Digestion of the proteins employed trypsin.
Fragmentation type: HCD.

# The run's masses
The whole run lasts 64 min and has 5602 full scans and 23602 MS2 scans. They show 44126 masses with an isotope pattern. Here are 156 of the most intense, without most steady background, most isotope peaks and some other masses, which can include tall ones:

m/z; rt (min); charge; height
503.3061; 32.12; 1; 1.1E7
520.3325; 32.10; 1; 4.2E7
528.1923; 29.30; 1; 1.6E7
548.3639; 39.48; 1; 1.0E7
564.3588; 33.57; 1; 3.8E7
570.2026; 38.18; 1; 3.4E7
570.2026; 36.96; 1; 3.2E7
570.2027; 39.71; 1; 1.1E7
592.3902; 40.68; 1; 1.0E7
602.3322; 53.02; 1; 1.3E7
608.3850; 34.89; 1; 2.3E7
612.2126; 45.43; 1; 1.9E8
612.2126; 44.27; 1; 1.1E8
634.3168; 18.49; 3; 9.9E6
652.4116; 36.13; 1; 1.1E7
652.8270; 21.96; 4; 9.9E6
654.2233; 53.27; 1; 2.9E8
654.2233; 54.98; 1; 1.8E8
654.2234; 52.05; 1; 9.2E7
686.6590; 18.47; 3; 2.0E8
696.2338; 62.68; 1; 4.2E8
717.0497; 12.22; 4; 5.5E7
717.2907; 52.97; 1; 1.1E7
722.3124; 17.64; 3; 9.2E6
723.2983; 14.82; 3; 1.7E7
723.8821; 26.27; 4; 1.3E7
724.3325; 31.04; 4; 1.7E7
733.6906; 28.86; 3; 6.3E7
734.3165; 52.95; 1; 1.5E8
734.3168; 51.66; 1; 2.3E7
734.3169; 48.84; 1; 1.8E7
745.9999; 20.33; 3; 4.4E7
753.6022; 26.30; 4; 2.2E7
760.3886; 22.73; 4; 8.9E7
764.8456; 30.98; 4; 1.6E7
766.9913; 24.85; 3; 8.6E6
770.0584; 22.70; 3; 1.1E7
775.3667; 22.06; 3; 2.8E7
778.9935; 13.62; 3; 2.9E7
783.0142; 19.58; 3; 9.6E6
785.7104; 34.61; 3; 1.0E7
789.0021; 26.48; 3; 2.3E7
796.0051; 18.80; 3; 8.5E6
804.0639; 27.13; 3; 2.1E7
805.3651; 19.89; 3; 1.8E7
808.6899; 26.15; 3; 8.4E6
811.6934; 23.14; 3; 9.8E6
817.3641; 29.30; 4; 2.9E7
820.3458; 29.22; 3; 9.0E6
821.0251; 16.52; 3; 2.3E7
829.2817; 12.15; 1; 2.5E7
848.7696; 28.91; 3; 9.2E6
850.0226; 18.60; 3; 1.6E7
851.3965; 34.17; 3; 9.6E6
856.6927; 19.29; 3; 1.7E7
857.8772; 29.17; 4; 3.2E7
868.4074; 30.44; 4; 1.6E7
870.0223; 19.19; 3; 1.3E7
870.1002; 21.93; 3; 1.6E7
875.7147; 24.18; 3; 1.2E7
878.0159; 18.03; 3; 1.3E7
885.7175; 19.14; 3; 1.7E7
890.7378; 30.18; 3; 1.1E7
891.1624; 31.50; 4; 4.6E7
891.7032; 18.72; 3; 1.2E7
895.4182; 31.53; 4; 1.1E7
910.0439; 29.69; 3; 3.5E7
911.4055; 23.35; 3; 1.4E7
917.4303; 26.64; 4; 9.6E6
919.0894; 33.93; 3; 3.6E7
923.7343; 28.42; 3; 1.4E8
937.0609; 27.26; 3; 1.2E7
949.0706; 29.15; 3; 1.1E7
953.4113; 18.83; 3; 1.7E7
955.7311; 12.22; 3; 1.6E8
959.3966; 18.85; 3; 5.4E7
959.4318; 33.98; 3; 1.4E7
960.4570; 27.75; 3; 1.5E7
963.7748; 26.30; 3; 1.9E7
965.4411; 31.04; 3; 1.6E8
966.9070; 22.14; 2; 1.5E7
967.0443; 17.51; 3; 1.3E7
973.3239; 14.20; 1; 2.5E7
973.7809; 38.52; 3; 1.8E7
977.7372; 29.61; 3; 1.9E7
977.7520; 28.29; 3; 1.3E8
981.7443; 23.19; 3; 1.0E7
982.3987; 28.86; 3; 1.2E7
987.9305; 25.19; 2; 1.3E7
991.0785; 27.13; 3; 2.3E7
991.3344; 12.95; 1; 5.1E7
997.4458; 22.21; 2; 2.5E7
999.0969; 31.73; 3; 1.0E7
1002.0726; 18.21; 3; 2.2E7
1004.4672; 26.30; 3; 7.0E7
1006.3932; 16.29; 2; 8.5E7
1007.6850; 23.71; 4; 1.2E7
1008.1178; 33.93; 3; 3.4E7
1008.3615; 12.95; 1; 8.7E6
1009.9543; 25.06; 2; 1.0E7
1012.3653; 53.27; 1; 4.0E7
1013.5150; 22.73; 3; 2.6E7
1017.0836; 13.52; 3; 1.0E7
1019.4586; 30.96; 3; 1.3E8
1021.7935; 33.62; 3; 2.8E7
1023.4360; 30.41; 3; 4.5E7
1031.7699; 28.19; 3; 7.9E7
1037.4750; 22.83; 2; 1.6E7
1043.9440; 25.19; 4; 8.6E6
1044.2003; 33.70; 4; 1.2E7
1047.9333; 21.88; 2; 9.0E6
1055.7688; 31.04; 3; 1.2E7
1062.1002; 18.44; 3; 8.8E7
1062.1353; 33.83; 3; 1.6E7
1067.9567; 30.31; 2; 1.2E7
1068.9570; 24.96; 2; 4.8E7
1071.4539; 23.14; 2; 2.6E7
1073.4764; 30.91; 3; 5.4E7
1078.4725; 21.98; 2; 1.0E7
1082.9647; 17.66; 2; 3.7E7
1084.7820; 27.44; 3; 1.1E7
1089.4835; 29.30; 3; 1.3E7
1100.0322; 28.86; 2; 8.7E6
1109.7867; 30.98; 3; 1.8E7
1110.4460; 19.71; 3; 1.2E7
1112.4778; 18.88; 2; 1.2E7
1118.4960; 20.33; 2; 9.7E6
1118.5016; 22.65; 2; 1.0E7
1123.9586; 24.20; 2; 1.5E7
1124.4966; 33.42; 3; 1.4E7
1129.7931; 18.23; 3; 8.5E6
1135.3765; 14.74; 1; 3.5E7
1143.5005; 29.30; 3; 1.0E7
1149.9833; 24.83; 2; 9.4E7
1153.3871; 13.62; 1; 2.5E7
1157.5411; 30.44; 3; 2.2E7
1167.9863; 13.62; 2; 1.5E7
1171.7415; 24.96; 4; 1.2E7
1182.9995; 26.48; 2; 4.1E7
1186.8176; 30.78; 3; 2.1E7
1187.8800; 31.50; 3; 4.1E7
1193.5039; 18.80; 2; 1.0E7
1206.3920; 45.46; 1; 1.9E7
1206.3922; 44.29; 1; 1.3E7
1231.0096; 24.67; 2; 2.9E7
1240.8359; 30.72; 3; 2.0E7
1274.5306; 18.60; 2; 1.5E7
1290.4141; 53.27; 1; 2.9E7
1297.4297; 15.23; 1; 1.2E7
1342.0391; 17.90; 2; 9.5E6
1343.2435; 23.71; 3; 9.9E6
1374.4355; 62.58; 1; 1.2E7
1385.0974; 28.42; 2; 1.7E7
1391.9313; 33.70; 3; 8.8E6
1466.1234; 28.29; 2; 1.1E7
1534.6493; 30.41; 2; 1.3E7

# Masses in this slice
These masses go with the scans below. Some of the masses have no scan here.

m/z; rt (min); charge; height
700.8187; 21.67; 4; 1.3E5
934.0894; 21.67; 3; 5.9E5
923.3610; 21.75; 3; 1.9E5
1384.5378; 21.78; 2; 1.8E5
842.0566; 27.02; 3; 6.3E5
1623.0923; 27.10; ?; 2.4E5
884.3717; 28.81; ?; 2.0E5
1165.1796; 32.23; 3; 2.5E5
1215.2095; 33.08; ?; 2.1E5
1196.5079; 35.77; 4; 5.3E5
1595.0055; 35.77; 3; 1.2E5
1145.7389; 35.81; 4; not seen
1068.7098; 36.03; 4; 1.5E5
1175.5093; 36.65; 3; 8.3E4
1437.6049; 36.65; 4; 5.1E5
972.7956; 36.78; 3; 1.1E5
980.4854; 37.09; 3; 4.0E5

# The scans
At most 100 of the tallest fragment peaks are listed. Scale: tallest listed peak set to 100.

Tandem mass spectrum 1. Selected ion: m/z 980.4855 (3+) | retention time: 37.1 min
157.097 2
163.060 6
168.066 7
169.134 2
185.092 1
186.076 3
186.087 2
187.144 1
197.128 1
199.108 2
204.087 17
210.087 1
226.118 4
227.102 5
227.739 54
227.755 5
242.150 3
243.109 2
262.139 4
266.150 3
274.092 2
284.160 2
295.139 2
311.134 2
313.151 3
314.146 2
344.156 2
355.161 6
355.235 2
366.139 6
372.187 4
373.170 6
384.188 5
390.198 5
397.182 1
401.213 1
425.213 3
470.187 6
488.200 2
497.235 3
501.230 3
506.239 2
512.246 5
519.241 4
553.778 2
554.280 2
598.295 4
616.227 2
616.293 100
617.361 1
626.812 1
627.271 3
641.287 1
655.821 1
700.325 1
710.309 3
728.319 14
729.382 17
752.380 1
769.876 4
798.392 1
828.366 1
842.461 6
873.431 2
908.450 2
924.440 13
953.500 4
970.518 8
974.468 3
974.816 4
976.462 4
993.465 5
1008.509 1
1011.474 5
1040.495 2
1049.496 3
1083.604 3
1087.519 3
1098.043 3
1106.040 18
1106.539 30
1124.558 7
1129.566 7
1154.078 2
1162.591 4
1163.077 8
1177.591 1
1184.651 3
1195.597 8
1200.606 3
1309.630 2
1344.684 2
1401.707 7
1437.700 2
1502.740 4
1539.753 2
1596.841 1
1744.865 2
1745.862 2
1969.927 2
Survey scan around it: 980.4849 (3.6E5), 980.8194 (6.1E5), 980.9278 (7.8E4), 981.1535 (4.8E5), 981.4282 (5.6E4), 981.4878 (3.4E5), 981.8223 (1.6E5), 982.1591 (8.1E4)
Leading candidate: SPQAQDTPVSIAGGQTGC(cam)TIQLLPEQDK
How sure: 0.95
Fragment ions:
| m/z | ion |
|---|---|
| 616.29 | y5 |
| 1106.54 | b11-18 |
| 729.38 | y6 |
| 728.32 | b7 |
| 924.44 | b9 |
| 1195.60 | b12 |
| 970.52 | y8 |
| 1124.56 | b11 |
| 1401.71 | y12 |
| 470.19 | PEQD internal |
| 842.46 | y7 |
| 355.16 | PEQ internal |
| 373.17 | y3-17 |
| 384.19 | b4 |
| 1011.47 | b10 |
| 390.20 | y3 |
| 512.25 | b5 |
| 227.10 | PE internal |
| 993.47 | b10-18 |
| 226.12 | PQ internal |
| 372.19 | y3-18 |
| 262.14 | y2 |
| 974.82 | prec-17^3+ |
| 1502.74 | y13 |
| 519.24 | y4 |
| 953.50 | y8-17 |
| 627.27 | b6 |
| 710.31 | b7-18 |
| 242.15 | IQ internal |
| 266.15 | PVS-18 internal |
| 313.15 | b3 |
| 425.21 | PQAQ internal |
| 1184.65 | y10 |
| 1083.60 | y9 |
| 501.23 | y4-18 |
| 169.13 | PV-28 internal |
| 157.10 | a2 |
| 1969.93 | b20 |
| 1745.86 | y16 isotope |
| 186.09 | GQ internal |
| 1344.68 | y11 |
| 1437.70 | b15 |
| 908.45 | y17^2+ |
| 344.16 | GGQT internal |
| 1309.63 | b14 |
| 199.11 | TP internal |
| 355.24 | IQL internal |
| 1744.87 | y16 |
| 314.15 | AGGQ internal |
| 243.11 | GGQ internal |
| 284.16 | PVS internal |
| 295.14 | b3-18 |
| 1177.59 | b12-18 |
| 185.09 | b2 |
| 700.33 | a7 |
| 1008.51 | y19^2+ |
| 197.13 | PV internal |
| 641.29 | PQAQDT internal |

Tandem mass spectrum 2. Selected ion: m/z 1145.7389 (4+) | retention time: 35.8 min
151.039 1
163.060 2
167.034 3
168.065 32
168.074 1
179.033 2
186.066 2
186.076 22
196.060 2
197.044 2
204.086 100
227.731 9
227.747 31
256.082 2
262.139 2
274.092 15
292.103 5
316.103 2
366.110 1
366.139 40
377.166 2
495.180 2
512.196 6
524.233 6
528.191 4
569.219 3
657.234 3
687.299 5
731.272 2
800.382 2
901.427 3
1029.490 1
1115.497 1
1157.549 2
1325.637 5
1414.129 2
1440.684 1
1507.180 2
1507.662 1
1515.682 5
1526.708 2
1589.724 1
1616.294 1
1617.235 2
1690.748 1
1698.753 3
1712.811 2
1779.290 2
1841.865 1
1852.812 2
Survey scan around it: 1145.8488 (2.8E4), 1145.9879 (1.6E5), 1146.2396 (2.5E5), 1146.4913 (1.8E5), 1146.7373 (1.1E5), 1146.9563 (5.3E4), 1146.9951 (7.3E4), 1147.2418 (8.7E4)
Leading candidate: VDQNDNTSLQWSNPAQQTLYFDDK, glycosylated (about 1753 Da of glycan, composition uncertain)
How sure: 0.90
Fragment ions:
| m/z | ion |
|---|---|
| 204.09 | HexNAc |
| 366.14 | HexHexNAc |
| 168.07 | HexNAc-2H2O |
| 186.08 | HexNAc-H2O |
| 512.20 | HexHexNAcFuc |
| 524.23 | y4 |
| 1515.68 | Y1^2+ |
| 687.30 | y5 |
| 1325.64 | y11 |
| 528.19 | Hex2HexNAc |
| 901.43 | y7 |
| 377.17 | y3 |
| 1617.24 | Y2^2+ |
| 262.14 | y2 |
| 1526.71 | y13 |
| 1779.29 | Y4^2+ |
| 1157.55 | y9 |
| 800.38 | y6 |
| 1115.50 | b10 |
| 1029.49 | y8 |

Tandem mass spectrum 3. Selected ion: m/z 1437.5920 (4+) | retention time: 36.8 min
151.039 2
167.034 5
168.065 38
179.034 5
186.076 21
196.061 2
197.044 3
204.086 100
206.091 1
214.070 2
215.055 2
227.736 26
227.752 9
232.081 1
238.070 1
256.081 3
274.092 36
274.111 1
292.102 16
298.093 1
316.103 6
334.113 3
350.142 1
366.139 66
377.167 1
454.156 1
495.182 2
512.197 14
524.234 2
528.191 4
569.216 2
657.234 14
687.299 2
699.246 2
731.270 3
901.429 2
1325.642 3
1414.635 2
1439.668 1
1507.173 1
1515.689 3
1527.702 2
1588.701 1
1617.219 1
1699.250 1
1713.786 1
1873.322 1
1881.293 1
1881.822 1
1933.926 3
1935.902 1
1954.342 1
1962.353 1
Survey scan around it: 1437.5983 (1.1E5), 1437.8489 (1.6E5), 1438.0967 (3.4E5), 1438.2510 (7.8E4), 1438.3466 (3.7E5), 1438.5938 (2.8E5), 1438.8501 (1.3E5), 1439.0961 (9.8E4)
Leading candidate: VDQNDN(HexNAc6Hex6Fuc1NeuAc2)TSLQWSNPAQQTLYFDDK selected as M+1
How sure: 0.90
Fragment ions:
| m/z | ion |
|---|---|
| 204.09 | HexNAc |
| 366.14 | HexHexNAc |
| 168.07 | HexNAc-2H2O |
| 274.09 | NeuAc-H2O |
| 186.08 | HexNAc-H2O |
| 292.10 | NeuAc |
| 657.23 | HexHexNAcNeuAc |
| 512.20 | HexHexNAcFuc |
| 528.19 | Hex2HexNAc |
| 1325.64 | y11 |
| 1515.69 | Y1^2+ |
| 687.30 | y5 |
| 524.23 | y4 |
| 901.43 | y7 |
| 377.17 | y3 |
| 1588.70 | Y1+Fuc^2+ |
| 1617.22 | Y2^2+ |
| 1439.67 | y12 |

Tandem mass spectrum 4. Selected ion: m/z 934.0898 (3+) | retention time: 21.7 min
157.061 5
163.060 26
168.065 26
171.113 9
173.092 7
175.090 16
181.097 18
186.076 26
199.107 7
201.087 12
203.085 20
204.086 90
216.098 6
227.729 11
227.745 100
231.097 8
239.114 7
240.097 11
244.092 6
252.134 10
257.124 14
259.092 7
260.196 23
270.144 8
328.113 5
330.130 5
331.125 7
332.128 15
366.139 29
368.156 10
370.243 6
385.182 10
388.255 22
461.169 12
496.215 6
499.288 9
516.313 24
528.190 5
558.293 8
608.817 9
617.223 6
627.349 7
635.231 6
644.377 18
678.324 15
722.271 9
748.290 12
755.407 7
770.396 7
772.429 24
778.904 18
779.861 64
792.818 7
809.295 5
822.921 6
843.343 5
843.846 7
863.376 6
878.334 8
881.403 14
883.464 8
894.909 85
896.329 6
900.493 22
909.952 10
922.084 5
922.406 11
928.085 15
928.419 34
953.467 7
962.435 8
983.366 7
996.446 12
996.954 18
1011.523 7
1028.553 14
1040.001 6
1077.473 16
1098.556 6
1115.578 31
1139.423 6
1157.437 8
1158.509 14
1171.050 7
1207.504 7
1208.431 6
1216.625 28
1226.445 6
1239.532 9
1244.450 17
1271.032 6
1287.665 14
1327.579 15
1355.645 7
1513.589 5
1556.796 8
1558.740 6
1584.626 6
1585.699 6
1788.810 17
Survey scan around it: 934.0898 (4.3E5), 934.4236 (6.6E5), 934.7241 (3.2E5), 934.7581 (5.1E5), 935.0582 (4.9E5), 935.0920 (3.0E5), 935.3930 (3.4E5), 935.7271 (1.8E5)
Leading candidate: MAEESSSSSSSSSPTAATSQQQQQQLK
How sure: 0.99
Fragment ions:
| m/z | ion |
|---|---|
| 928.42 | prec-17^3+ |
| 1115.58 | y9 |
| 1216.63 | y10 |
| 516.31 | y4 |
| 772.43 | y6 |
| 260.20 | y2 |
| 388.26 | y3 |
| 900.49 | y7 |
| 203.09 | b2 |
| 644.38 | y5 |
| 778.90 | y14^2+ |
| 1244.45 | b13 |
| 175.09 | a2 |
| 928.09 | prec-18^3+ |
| 332.13 | b3 |
| 1287.67 | y11 |
| 1028.55 | y8 |
| 461.17 | b4 |
| 385.18 | QQQ internal |
| 252.13 | PTA-18 internal |
| 608.82 | y10^2+ |
| 499.29 | y4-17 |
| 722.27 | b7 |
| 883.46 | y7-17 |
| 270.14 | PTA internal |
| 1556.80 | y14 |
| 558.29 | y9^2+ |
| 1011.52 | y8-17 |
| 770.40 | y14-17^2+ |
| 755.41 | y6-17 |
| 983.37 | b10 |
| 627.35 | y5-17 |
| 1098.56 | y9-17 |
| 1226.45 | b13-18 |
| 1584.63 | b17 |
| 896.33 | b9 |
| 1139.42 | b12-18 |
| 617.22 | b6-18 |
| 1040.00 | y20^2+ |
| 370.24 | y3-18 |
| 635.23 | b6 |
| 330.13 | AEE internal |
| 1513.59 | b16 |
| 809.30 | b8 |

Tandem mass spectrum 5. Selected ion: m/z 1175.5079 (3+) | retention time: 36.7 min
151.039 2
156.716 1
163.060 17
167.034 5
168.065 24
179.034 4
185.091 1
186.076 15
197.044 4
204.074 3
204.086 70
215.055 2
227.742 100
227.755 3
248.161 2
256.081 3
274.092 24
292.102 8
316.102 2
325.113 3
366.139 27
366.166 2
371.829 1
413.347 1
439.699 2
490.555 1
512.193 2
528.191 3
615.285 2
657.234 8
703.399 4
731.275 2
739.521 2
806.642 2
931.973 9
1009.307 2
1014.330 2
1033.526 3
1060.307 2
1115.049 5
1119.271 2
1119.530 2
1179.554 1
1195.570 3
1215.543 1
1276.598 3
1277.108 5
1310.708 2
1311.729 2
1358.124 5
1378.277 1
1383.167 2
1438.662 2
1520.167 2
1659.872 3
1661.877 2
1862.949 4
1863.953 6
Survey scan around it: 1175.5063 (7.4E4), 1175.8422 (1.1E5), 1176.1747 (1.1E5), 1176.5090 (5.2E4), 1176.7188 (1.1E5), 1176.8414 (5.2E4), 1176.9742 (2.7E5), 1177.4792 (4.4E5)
Leading candidate: LNC(cam)NLTQIGGLLDTK, glycosylated (about 1865 Da of glycan, composition uncertain)
How sure: 0.90
Fragment ions:
| m/z | ion |
|---|---|
| 204.09 | HexNAc |
| 366.14 | HexHexNAc |
| 168.07 | HexNAc-2H2O |
| 186.08 | HexNAc-H2O |
| 931.97 | Y1^2+ |
| 1863.95 | Y1 isotope |
| 1277.11 | Y5^2+ isotope |
| 703.40 | y7 |
| 1862.95 | Y1 |
| 1659.87 | Y0 |
| 528.19 | Hex2HexNAc |
| 1276.60 | Y5^2+ |
| 1195.57 | Y4^2+ |
| 1033.53 | Y2^2+ |
| 248.16 | y2 |
| 615.29 | b5 |

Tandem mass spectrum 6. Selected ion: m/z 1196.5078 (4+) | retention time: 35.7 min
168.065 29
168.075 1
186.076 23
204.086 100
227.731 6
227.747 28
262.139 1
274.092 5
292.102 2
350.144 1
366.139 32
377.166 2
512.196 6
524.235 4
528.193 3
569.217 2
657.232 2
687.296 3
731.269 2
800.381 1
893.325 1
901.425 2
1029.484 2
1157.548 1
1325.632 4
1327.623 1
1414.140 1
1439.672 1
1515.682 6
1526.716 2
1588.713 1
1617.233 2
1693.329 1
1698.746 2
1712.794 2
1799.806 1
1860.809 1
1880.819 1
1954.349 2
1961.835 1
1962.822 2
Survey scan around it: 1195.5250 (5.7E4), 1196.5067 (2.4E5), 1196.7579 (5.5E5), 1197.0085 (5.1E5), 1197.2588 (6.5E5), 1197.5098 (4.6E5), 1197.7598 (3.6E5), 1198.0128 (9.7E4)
Leading candidate: VDQNDNTSLQWSNPAQQTLYFDDK with an N-glycan of about 1956 Da, composition not settled
How sure: 0.90
Fragment ions:
| m/z | ion |
|---|---|
| 204.09 | HexNAc |
| 366.14 | HexHexNAc |
| 168.07 | HexNAc-2H2O |
| 186.08 | HexNAc-H2O |
| 512.20 | HexHexNAcFuc |
| 1515.68 | Y1^2+ |
| 1325.63 | y11 |
| 524.24 | y4 |
| 687.30 | y5 |
| 528.19 | Hex2HexNAc |
| 1526.72 | y13 |
| 377.17 | y3 |
| 1617.23 | Y2^2+ |
| 901.43 | y7 |
| 1029.48 | y8 |
| 1712.79 | y14 |
| 1588.71 | Y1+Fuc^2+ |
| 1414.14 | Y0^2+ |
| 1157.55 | y9 |
| 800.38 | y6 |
| 262.14 | y2 |
| 1439.67 | y12 |

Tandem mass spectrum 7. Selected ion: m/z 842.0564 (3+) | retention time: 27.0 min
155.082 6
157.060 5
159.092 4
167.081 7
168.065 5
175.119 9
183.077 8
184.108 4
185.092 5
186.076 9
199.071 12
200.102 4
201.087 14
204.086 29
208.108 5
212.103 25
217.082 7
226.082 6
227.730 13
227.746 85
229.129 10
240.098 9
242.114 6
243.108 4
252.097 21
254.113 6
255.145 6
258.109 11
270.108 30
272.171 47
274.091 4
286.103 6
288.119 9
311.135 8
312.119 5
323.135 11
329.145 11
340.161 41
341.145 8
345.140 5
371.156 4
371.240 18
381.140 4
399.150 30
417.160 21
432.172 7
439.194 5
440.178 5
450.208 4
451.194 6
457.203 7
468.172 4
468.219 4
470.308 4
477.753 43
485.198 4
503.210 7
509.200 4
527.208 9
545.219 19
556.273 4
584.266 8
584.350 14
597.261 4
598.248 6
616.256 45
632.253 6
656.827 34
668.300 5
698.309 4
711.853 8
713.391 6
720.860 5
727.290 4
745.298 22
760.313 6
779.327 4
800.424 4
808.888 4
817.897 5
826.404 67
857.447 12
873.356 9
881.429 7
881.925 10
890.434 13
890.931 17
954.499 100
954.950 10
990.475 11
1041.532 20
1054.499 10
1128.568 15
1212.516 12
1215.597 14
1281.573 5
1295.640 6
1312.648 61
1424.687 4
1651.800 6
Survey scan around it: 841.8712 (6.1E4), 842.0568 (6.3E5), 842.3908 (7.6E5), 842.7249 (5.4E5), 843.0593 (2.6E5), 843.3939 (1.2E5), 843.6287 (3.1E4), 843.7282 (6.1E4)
Leading candidate: (ac)-ASSEQAEQPNQPSSSPGSENVVPR
How sure: 0.99
Fragment ions:
| m/z | ion |
|---|---|
| 954.50 | y9 |
| 826.40 | y16^2+ |
| 1312.65 | y13 |
| 272.17 | y2 |
| 616.26 | b6 |
| 477.75 | y9^2+ |
| 340.16 | QPN internal |
| 656.83 | y13^2+ |
| 270.11 | b3-18 |
| 399.15 | b4-18 |
| 212.10 | PN internal |
| 745.30 | b7 |
| 417.16 | b4 |
| 1041.53 | y10 |
| 545.22 | b5 |
| 371.24 | y3 |
| 890.93 | y17^2+ isotope |
| 1128.57 | y11 |
| 584.35 | y5 |
| 201.09 | b2 |
| 1215.60 | y12 |
| 890.43 | y17^2+ |
| 1212.52 | b11 |
| 857.45 | y8 |
| 199.07 | SE-18 internal |
| 329.15 | EQA internal |
| 990.48 | y19^2+ |
| 258.11 | EQ internal |
| 881.93 | y17-17^2+ |
| 1054.50 | y20^2+ |
| 954.95 | y18^2+ |
| 175.12 | y1 |
| 873.36 | b8 |
| 527.21 | b5-18 |
| 288.12 | b3 |
| 240.10 | EQ-18 internal |
| 711.85 | y14-18^2+ |
| 584.27 | PGSENV internal |
| 311.14 | EQA-18 internal |
| 183.08 | b2-18 |
| 217.08 | SE internal |
| 432.17 | SSEQ internal |
| 167.08 | PS-18 internal |
| 881.43 | y17-18^2+ |
| 457.20 | QAEQ internal |
| 155.08 | PG internal |
| 255.15 | y2-17 |
| 598.25 | b6-18 |
| 713.39 | y6 |
| 242.11 | SPG internal |
| 1651.80 | y16 |
| 720.86 | y14^2+ |
| 817.90 | y16-17^2+ |
| 185.09 | PS internal |
| 345.14 | SEQ internal |
| 485.20 | PGSEN internal |
| 200.10 | QA internal |
| 470.31 | y4 |
| 556.27 | y11-17^2+ |
| 727.29 | b7-18 |
| 800.42 | y7 |
| 371.16 | PGSE internal |
| 468.22 | QPNQ internal |
| 184.11 | PN-28 internal |
| 243.11 | NQ internal |

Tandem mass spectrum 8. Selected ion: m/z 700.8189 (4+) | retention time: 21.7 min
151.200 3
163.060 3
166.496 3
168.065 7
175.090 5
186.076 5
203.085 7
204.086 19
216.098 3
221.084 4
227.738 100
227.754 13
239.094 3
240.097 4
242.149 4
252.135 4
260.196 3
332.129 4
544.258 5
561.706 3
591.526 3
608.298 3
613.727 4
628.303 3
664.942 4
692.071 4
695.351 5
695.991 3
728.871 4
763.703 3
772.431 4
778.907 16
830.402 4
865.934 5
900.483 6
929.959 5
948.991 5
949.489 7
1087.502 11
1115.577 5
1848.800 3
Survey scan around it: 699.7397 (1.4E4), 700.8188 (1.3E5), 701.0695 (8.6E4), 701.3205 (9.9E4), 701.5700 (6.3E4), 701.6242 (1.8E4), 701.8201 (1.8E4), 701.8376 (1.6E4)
Same neutral mass as scan 4, at another charge and at about the same time. The peaks in common include that scan's b2, b3, y2, y6, y7, y9 and y14^2+.
Leading candidate: MAEESSSSSSSSSPTAATSQQQQQQLK
How sure: 0.90
Fragment ions:
| m/z | ion |
|---|---|
| 778.91 | y14^2+ |
| 203.09 | b2 |
| 900.48 | y7 |
| 865.93 | y16^2+ |
| 175.09 | a2 |
| 1115.58 | y9 |
| 772.43 | y6 |
| 332.13 | b3 |
| 260.20 | y2 |

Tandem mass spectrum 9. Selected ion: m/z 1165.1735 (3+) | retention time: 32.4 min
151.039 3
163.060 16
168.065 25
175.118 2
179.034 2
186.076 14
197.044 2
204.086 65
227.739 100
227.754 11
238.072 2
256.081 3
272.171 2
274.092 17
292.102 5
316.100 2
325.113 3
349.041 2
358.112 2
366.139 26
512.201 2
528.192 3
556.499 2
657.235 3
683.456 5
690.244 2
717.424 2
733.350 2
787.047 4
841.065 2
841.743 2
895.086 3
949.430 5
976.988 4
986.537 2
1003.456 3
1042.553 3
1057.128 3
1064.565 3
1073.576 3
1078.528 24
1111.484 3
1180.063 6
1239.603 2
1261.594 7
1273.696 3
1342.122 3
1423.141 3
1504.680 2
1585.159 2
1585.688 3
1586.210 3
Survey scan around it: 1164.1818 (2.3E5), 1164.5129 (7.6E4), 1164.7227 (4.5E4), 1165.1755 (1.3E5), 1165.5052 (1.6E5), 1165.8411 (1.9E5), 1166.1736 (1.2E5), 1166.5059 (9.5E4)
Leading candidate: VSDNYTSISGMDLGLKPR carrying about 1541 Da of N-glycan of unsettled composition
How sure: 0.90
Fragment ions:
| m/z | ion |
|---|---|
| 204.09 | HexNAc |
| 366.14 | HexHexNAc |
| 168.07 | HexNAc-2H2O |
| 1078.53 | Y1^2+ |
| 186.08 | HexNAc-H2O |
| 1180.06 | Y2^2+ |
| 683.46 | y6 |
| 949.43 | b9-18 |
| 976.99 | Y0^2+ |
| 787.05 | Y2^3+ |
| 1342.12 | Y4^2+ |
| 895.09 | Y4^3+ |
| 1073.58 | y10 |
| 1273.70 | y12 |
| 1423.14 | Y5^2+ |
| 528.19 | Hex2HexNAc |
| 841.07 | Y3^3+ |
| 272.17 | y2 |
| 986.54 | y9 |
| 175.12 | y1 |

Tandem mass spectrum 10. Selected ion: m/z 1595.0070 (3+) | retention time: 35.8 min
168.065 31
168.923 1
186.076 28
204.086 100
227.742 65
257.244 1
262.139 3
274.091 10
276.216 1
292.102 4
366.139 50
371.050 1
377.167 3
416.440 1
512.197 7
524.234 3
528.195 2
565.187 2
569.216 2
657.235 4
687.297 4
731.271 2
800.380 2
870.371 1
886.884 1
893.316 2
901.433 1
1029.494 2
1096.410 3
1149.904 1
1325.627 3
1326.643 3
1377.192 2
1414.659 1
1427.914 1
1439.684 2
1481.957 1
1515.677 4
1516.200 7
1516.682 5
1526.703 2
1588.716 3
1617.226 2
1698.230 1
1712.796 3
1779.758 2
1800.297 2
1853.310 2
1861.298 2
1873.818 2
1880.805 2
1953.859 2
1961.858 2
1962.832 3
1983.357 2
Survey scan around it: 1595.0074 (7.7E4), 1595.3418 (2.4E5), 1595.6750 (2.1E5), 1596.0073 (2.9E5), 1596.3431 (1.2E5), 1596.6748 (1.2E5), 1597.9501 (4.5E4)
Leading candidate: VDQNDNTSLQWSNPAQQTLYFDDK plus an N-glycan near 1956 Da; its composition is open
How sure: 0.90
Fragment ions:
| m/z | ion |
|---|---|
| 204.09 | HexNAc |
| 366.14 | HexHexNAc |
| 168.07 | HexNAc-2H2O |
| 186.08 | HexNAc-H2O |
| 512.20 | HexHexNAcFuc |
| 687.30 | y5 |
| 1515.68 | Y1^2+ |
| 1712.80 | y14 |
| 377.17 | y3 |
| 524.23 | y4 |
| 262.14 | y2 |
| 1325.63 | y11 |
| 1588.72 | Y1+Fuc^2+ |
| 1526.70 | y13 |
| 1439.68 | y12 |
| 800.38 | y6 |
| 1029.49 | y8 |
| 1617.23 | Y2^2+ |
| 528.20 | Hex2HexNAc |
| 901.43 | y7 |
| 1698.23 | Y3^2+ |

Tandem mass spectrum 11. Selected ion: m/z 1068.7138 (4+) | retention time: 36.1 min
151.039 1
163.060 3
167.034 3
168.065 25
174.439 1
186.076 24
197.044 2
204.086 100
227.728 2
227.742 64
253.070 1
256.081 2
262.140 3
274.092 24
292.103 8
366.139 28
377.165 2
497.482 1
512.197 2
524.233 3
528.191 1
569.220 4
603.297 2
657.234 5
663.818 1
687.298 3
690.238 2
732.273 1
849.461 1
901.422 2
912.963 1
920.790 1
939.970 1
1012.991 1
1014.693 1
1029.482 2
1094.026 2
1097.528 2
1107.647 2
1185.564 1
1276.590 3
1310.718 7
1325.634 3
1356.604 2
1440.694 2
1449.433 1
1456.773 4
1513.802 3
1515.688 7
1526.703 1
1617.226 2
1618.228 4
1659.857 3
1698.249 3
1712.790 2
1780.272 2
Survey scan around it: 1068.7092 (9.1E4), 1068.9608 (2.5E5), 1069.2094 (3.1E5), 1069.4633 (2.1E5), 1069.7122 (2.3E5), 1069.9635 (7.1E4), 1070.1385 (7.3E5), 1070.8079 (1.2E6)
Leading candidate: VDQNDNTSLQWSNPAQQTLYFDDK plus an N-glycan near 1445 Da; its composition is open
How sure: 0.90
Fragment ions:
| m/z | ion |
|---|---|
| 204.09 | HexNAc |
| 366.14 | HexHexNAc |
| 168.07 | HexNAc-2H2O |
| 186.08 | HexNAc-H2O |
| 1515.69 | Y1^2+ |
| 524.23 | y4 |
| 687.30 | y5 |
| 1698.25 | Y3^2+ |
| 1325.63 | y11 |
| 262.14 | y2 |
| 377.17 | y3 |
| 1029.48 | y8 |
| 1617.23 | Y2^2+ |
| 1712.79 | y14 |
| 512.20 | HexHexNAcFuc |
| 901.42 | y7 |
| 528.19 | Hex2HexNAc |
| 1526.70 | y13 |

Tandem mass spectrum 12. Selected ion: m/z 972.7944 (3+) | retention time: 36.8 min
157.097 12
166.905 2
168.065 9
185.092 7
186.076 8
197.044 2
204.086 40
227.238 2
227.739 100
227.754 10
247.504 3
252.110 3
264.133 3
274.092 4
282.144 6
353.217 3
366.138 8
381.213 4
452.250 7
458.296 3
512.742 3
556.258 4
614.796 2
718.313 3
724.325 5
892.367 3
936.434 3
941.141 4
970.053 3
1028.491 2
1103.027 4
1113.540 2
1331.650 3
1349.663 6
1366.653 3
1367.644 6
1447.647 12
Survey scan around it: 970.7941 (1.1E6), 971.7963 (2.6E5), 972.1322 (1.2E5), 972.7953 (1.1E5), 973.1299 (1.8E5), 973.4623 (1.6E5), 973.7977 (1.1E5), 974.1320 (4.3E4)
Leading candidate: SPPVAMETASTGVAAVPDALDHSSS(ph)PTLK
How sure: 0.60
Close rivals: SPPVAMETASTGVAAVPDALDHSS(ph)SPTLK 0.15; SPPVAMETASTGVAAVPDALDHS(ph)SSPTLK 0.15
Fragment ions, taking the likeliest candidate:
| m/z | ion |
|---|---|
| 1447.65 | y13 |
| 157.10 | a2 |
| 185.09 | b2 |
| 452.25 | b5 |
| 1349.66 | y13-98 |
| 282.14 | b3 |
| 724.33 | y13^2+ |
| 381.21 | b4 |
| 1103.03 | b23^2+ |
| 458.30 | y4 |
| 1366.65 | y27^2+ |
| 353.22 | a4 |
| 264.13 | b3-18 |

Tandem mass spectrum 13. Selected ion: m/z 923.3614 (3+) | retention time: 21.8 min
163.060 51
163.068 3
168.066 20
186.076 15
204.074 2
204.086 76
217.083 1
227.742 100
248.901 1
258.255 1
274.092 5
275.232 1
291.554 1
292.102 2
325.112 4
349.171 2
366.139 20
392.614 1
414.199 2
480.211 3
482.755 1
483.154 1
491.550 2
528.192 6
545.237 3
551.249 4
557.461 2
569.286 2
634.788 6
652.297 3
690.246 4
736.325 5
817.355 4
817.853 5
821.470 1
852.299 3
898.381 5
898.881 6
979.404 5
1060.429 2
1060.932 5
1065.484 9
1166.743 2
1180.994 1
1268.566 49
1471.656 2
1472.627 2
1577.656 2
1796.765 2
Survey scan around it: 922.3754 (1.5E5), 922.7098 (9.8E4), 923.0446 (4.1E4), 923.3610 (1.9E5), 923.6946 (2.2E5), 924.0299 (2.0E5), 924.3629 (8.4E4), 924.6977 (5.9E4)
Leading candidate: DANLTAMSDK, glycosylated (about 1703 Da of glycan, composition uncertain)
How sure: 0.90
Fragment ions:
| m/z | ion |
|---|---|
| 204.09 | HexNAc |
| 1268.57 | Y1 |
| 168.07 | HexNAc-2H2O |
| 366.14 | HexHexNAc |
| 186.08 | HexNAc-H2O |
| 1065.48 | Y0 |
| 528.19 | Hex2HexNAc |
| 898.88 | Y4^2+ isotope |
| 634.79 | Y1^2+ |
| 979.40 | Y5^2+ |
| 736.33 | Y2^2+ |
| 898.38 | Y4^2+ |
| 817.85 | Y3^2+ isotope |
| 817.36 | Y3^2+ |
| 551.25 | y5 |
| 480.21 | y4 |
| 652.30 | y6 |
| 545.24 | Y3^3+ |
| 1471.66 | Y2 |
| 414.20 | b4 |
| 349.17 | y3 |

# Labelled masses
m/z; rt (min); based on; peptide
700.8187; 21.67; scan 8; MAEESSSSSSSSSPTAATSQQQQQQLK
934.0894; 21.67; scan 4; MAEESSSSSSSSSPTAATSQQQQQQLK
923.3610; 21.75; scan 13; DANLTAMSDK, glycosylated (about 1703 Da of glycan, composition uncertain)
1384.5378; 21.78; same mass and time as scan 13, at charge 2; DANLTAMSDK carrying about 1703 Da of N-glycan of unsettled composition
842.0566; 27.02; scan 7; (ac)-ASSEQAEQPNQPSSSPGSENVVPR
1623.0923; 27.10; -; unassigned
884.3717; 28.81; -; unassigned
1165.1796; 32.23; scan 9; VSDNYTSISGMDLGLKPR, glycosylated (about 1541 Da of glycan, composition uncertain)
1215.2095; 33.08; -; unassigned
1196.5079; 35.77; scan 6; VDQNDNTSLQWSNPAQQTLYFDDK, glycosylated (about 1956 Da of glycan, composition uncertain)
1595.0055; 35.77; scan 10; VDQNDNTSLQWSNPAQQTLYFDDK, glycosylated (about 1956 Da of glycan, composition uncertain)
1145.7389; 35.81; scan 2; VDQNDNTSLQWSNPAQQTLYFDDK carrying about 1753 Da of N-glycan of unsettled composition
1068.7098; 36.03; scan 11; VDQNDNTSLQWSNPAQQTLYFDDK with an N-glycan of about 1445 Da, composition not settled
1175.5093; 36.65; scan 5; LNC(cam)NLTQIGGLLDTK carrying about 1865 Da of N-glycan of unsettled composition
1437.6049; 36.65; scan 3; VDQNDN(HexNAc6Hex6Fuc1NeuAc2)TSLQWSNPAQQTLYFDDK selected as M+1
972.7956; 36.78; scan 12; SPPVAMETASTGVAAVPDALDHSSS(ph)PTLK (site uncertain)
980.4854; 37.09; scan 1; SPQAQDTPVSIAGGQTGC(cam)TIQLLPEQDK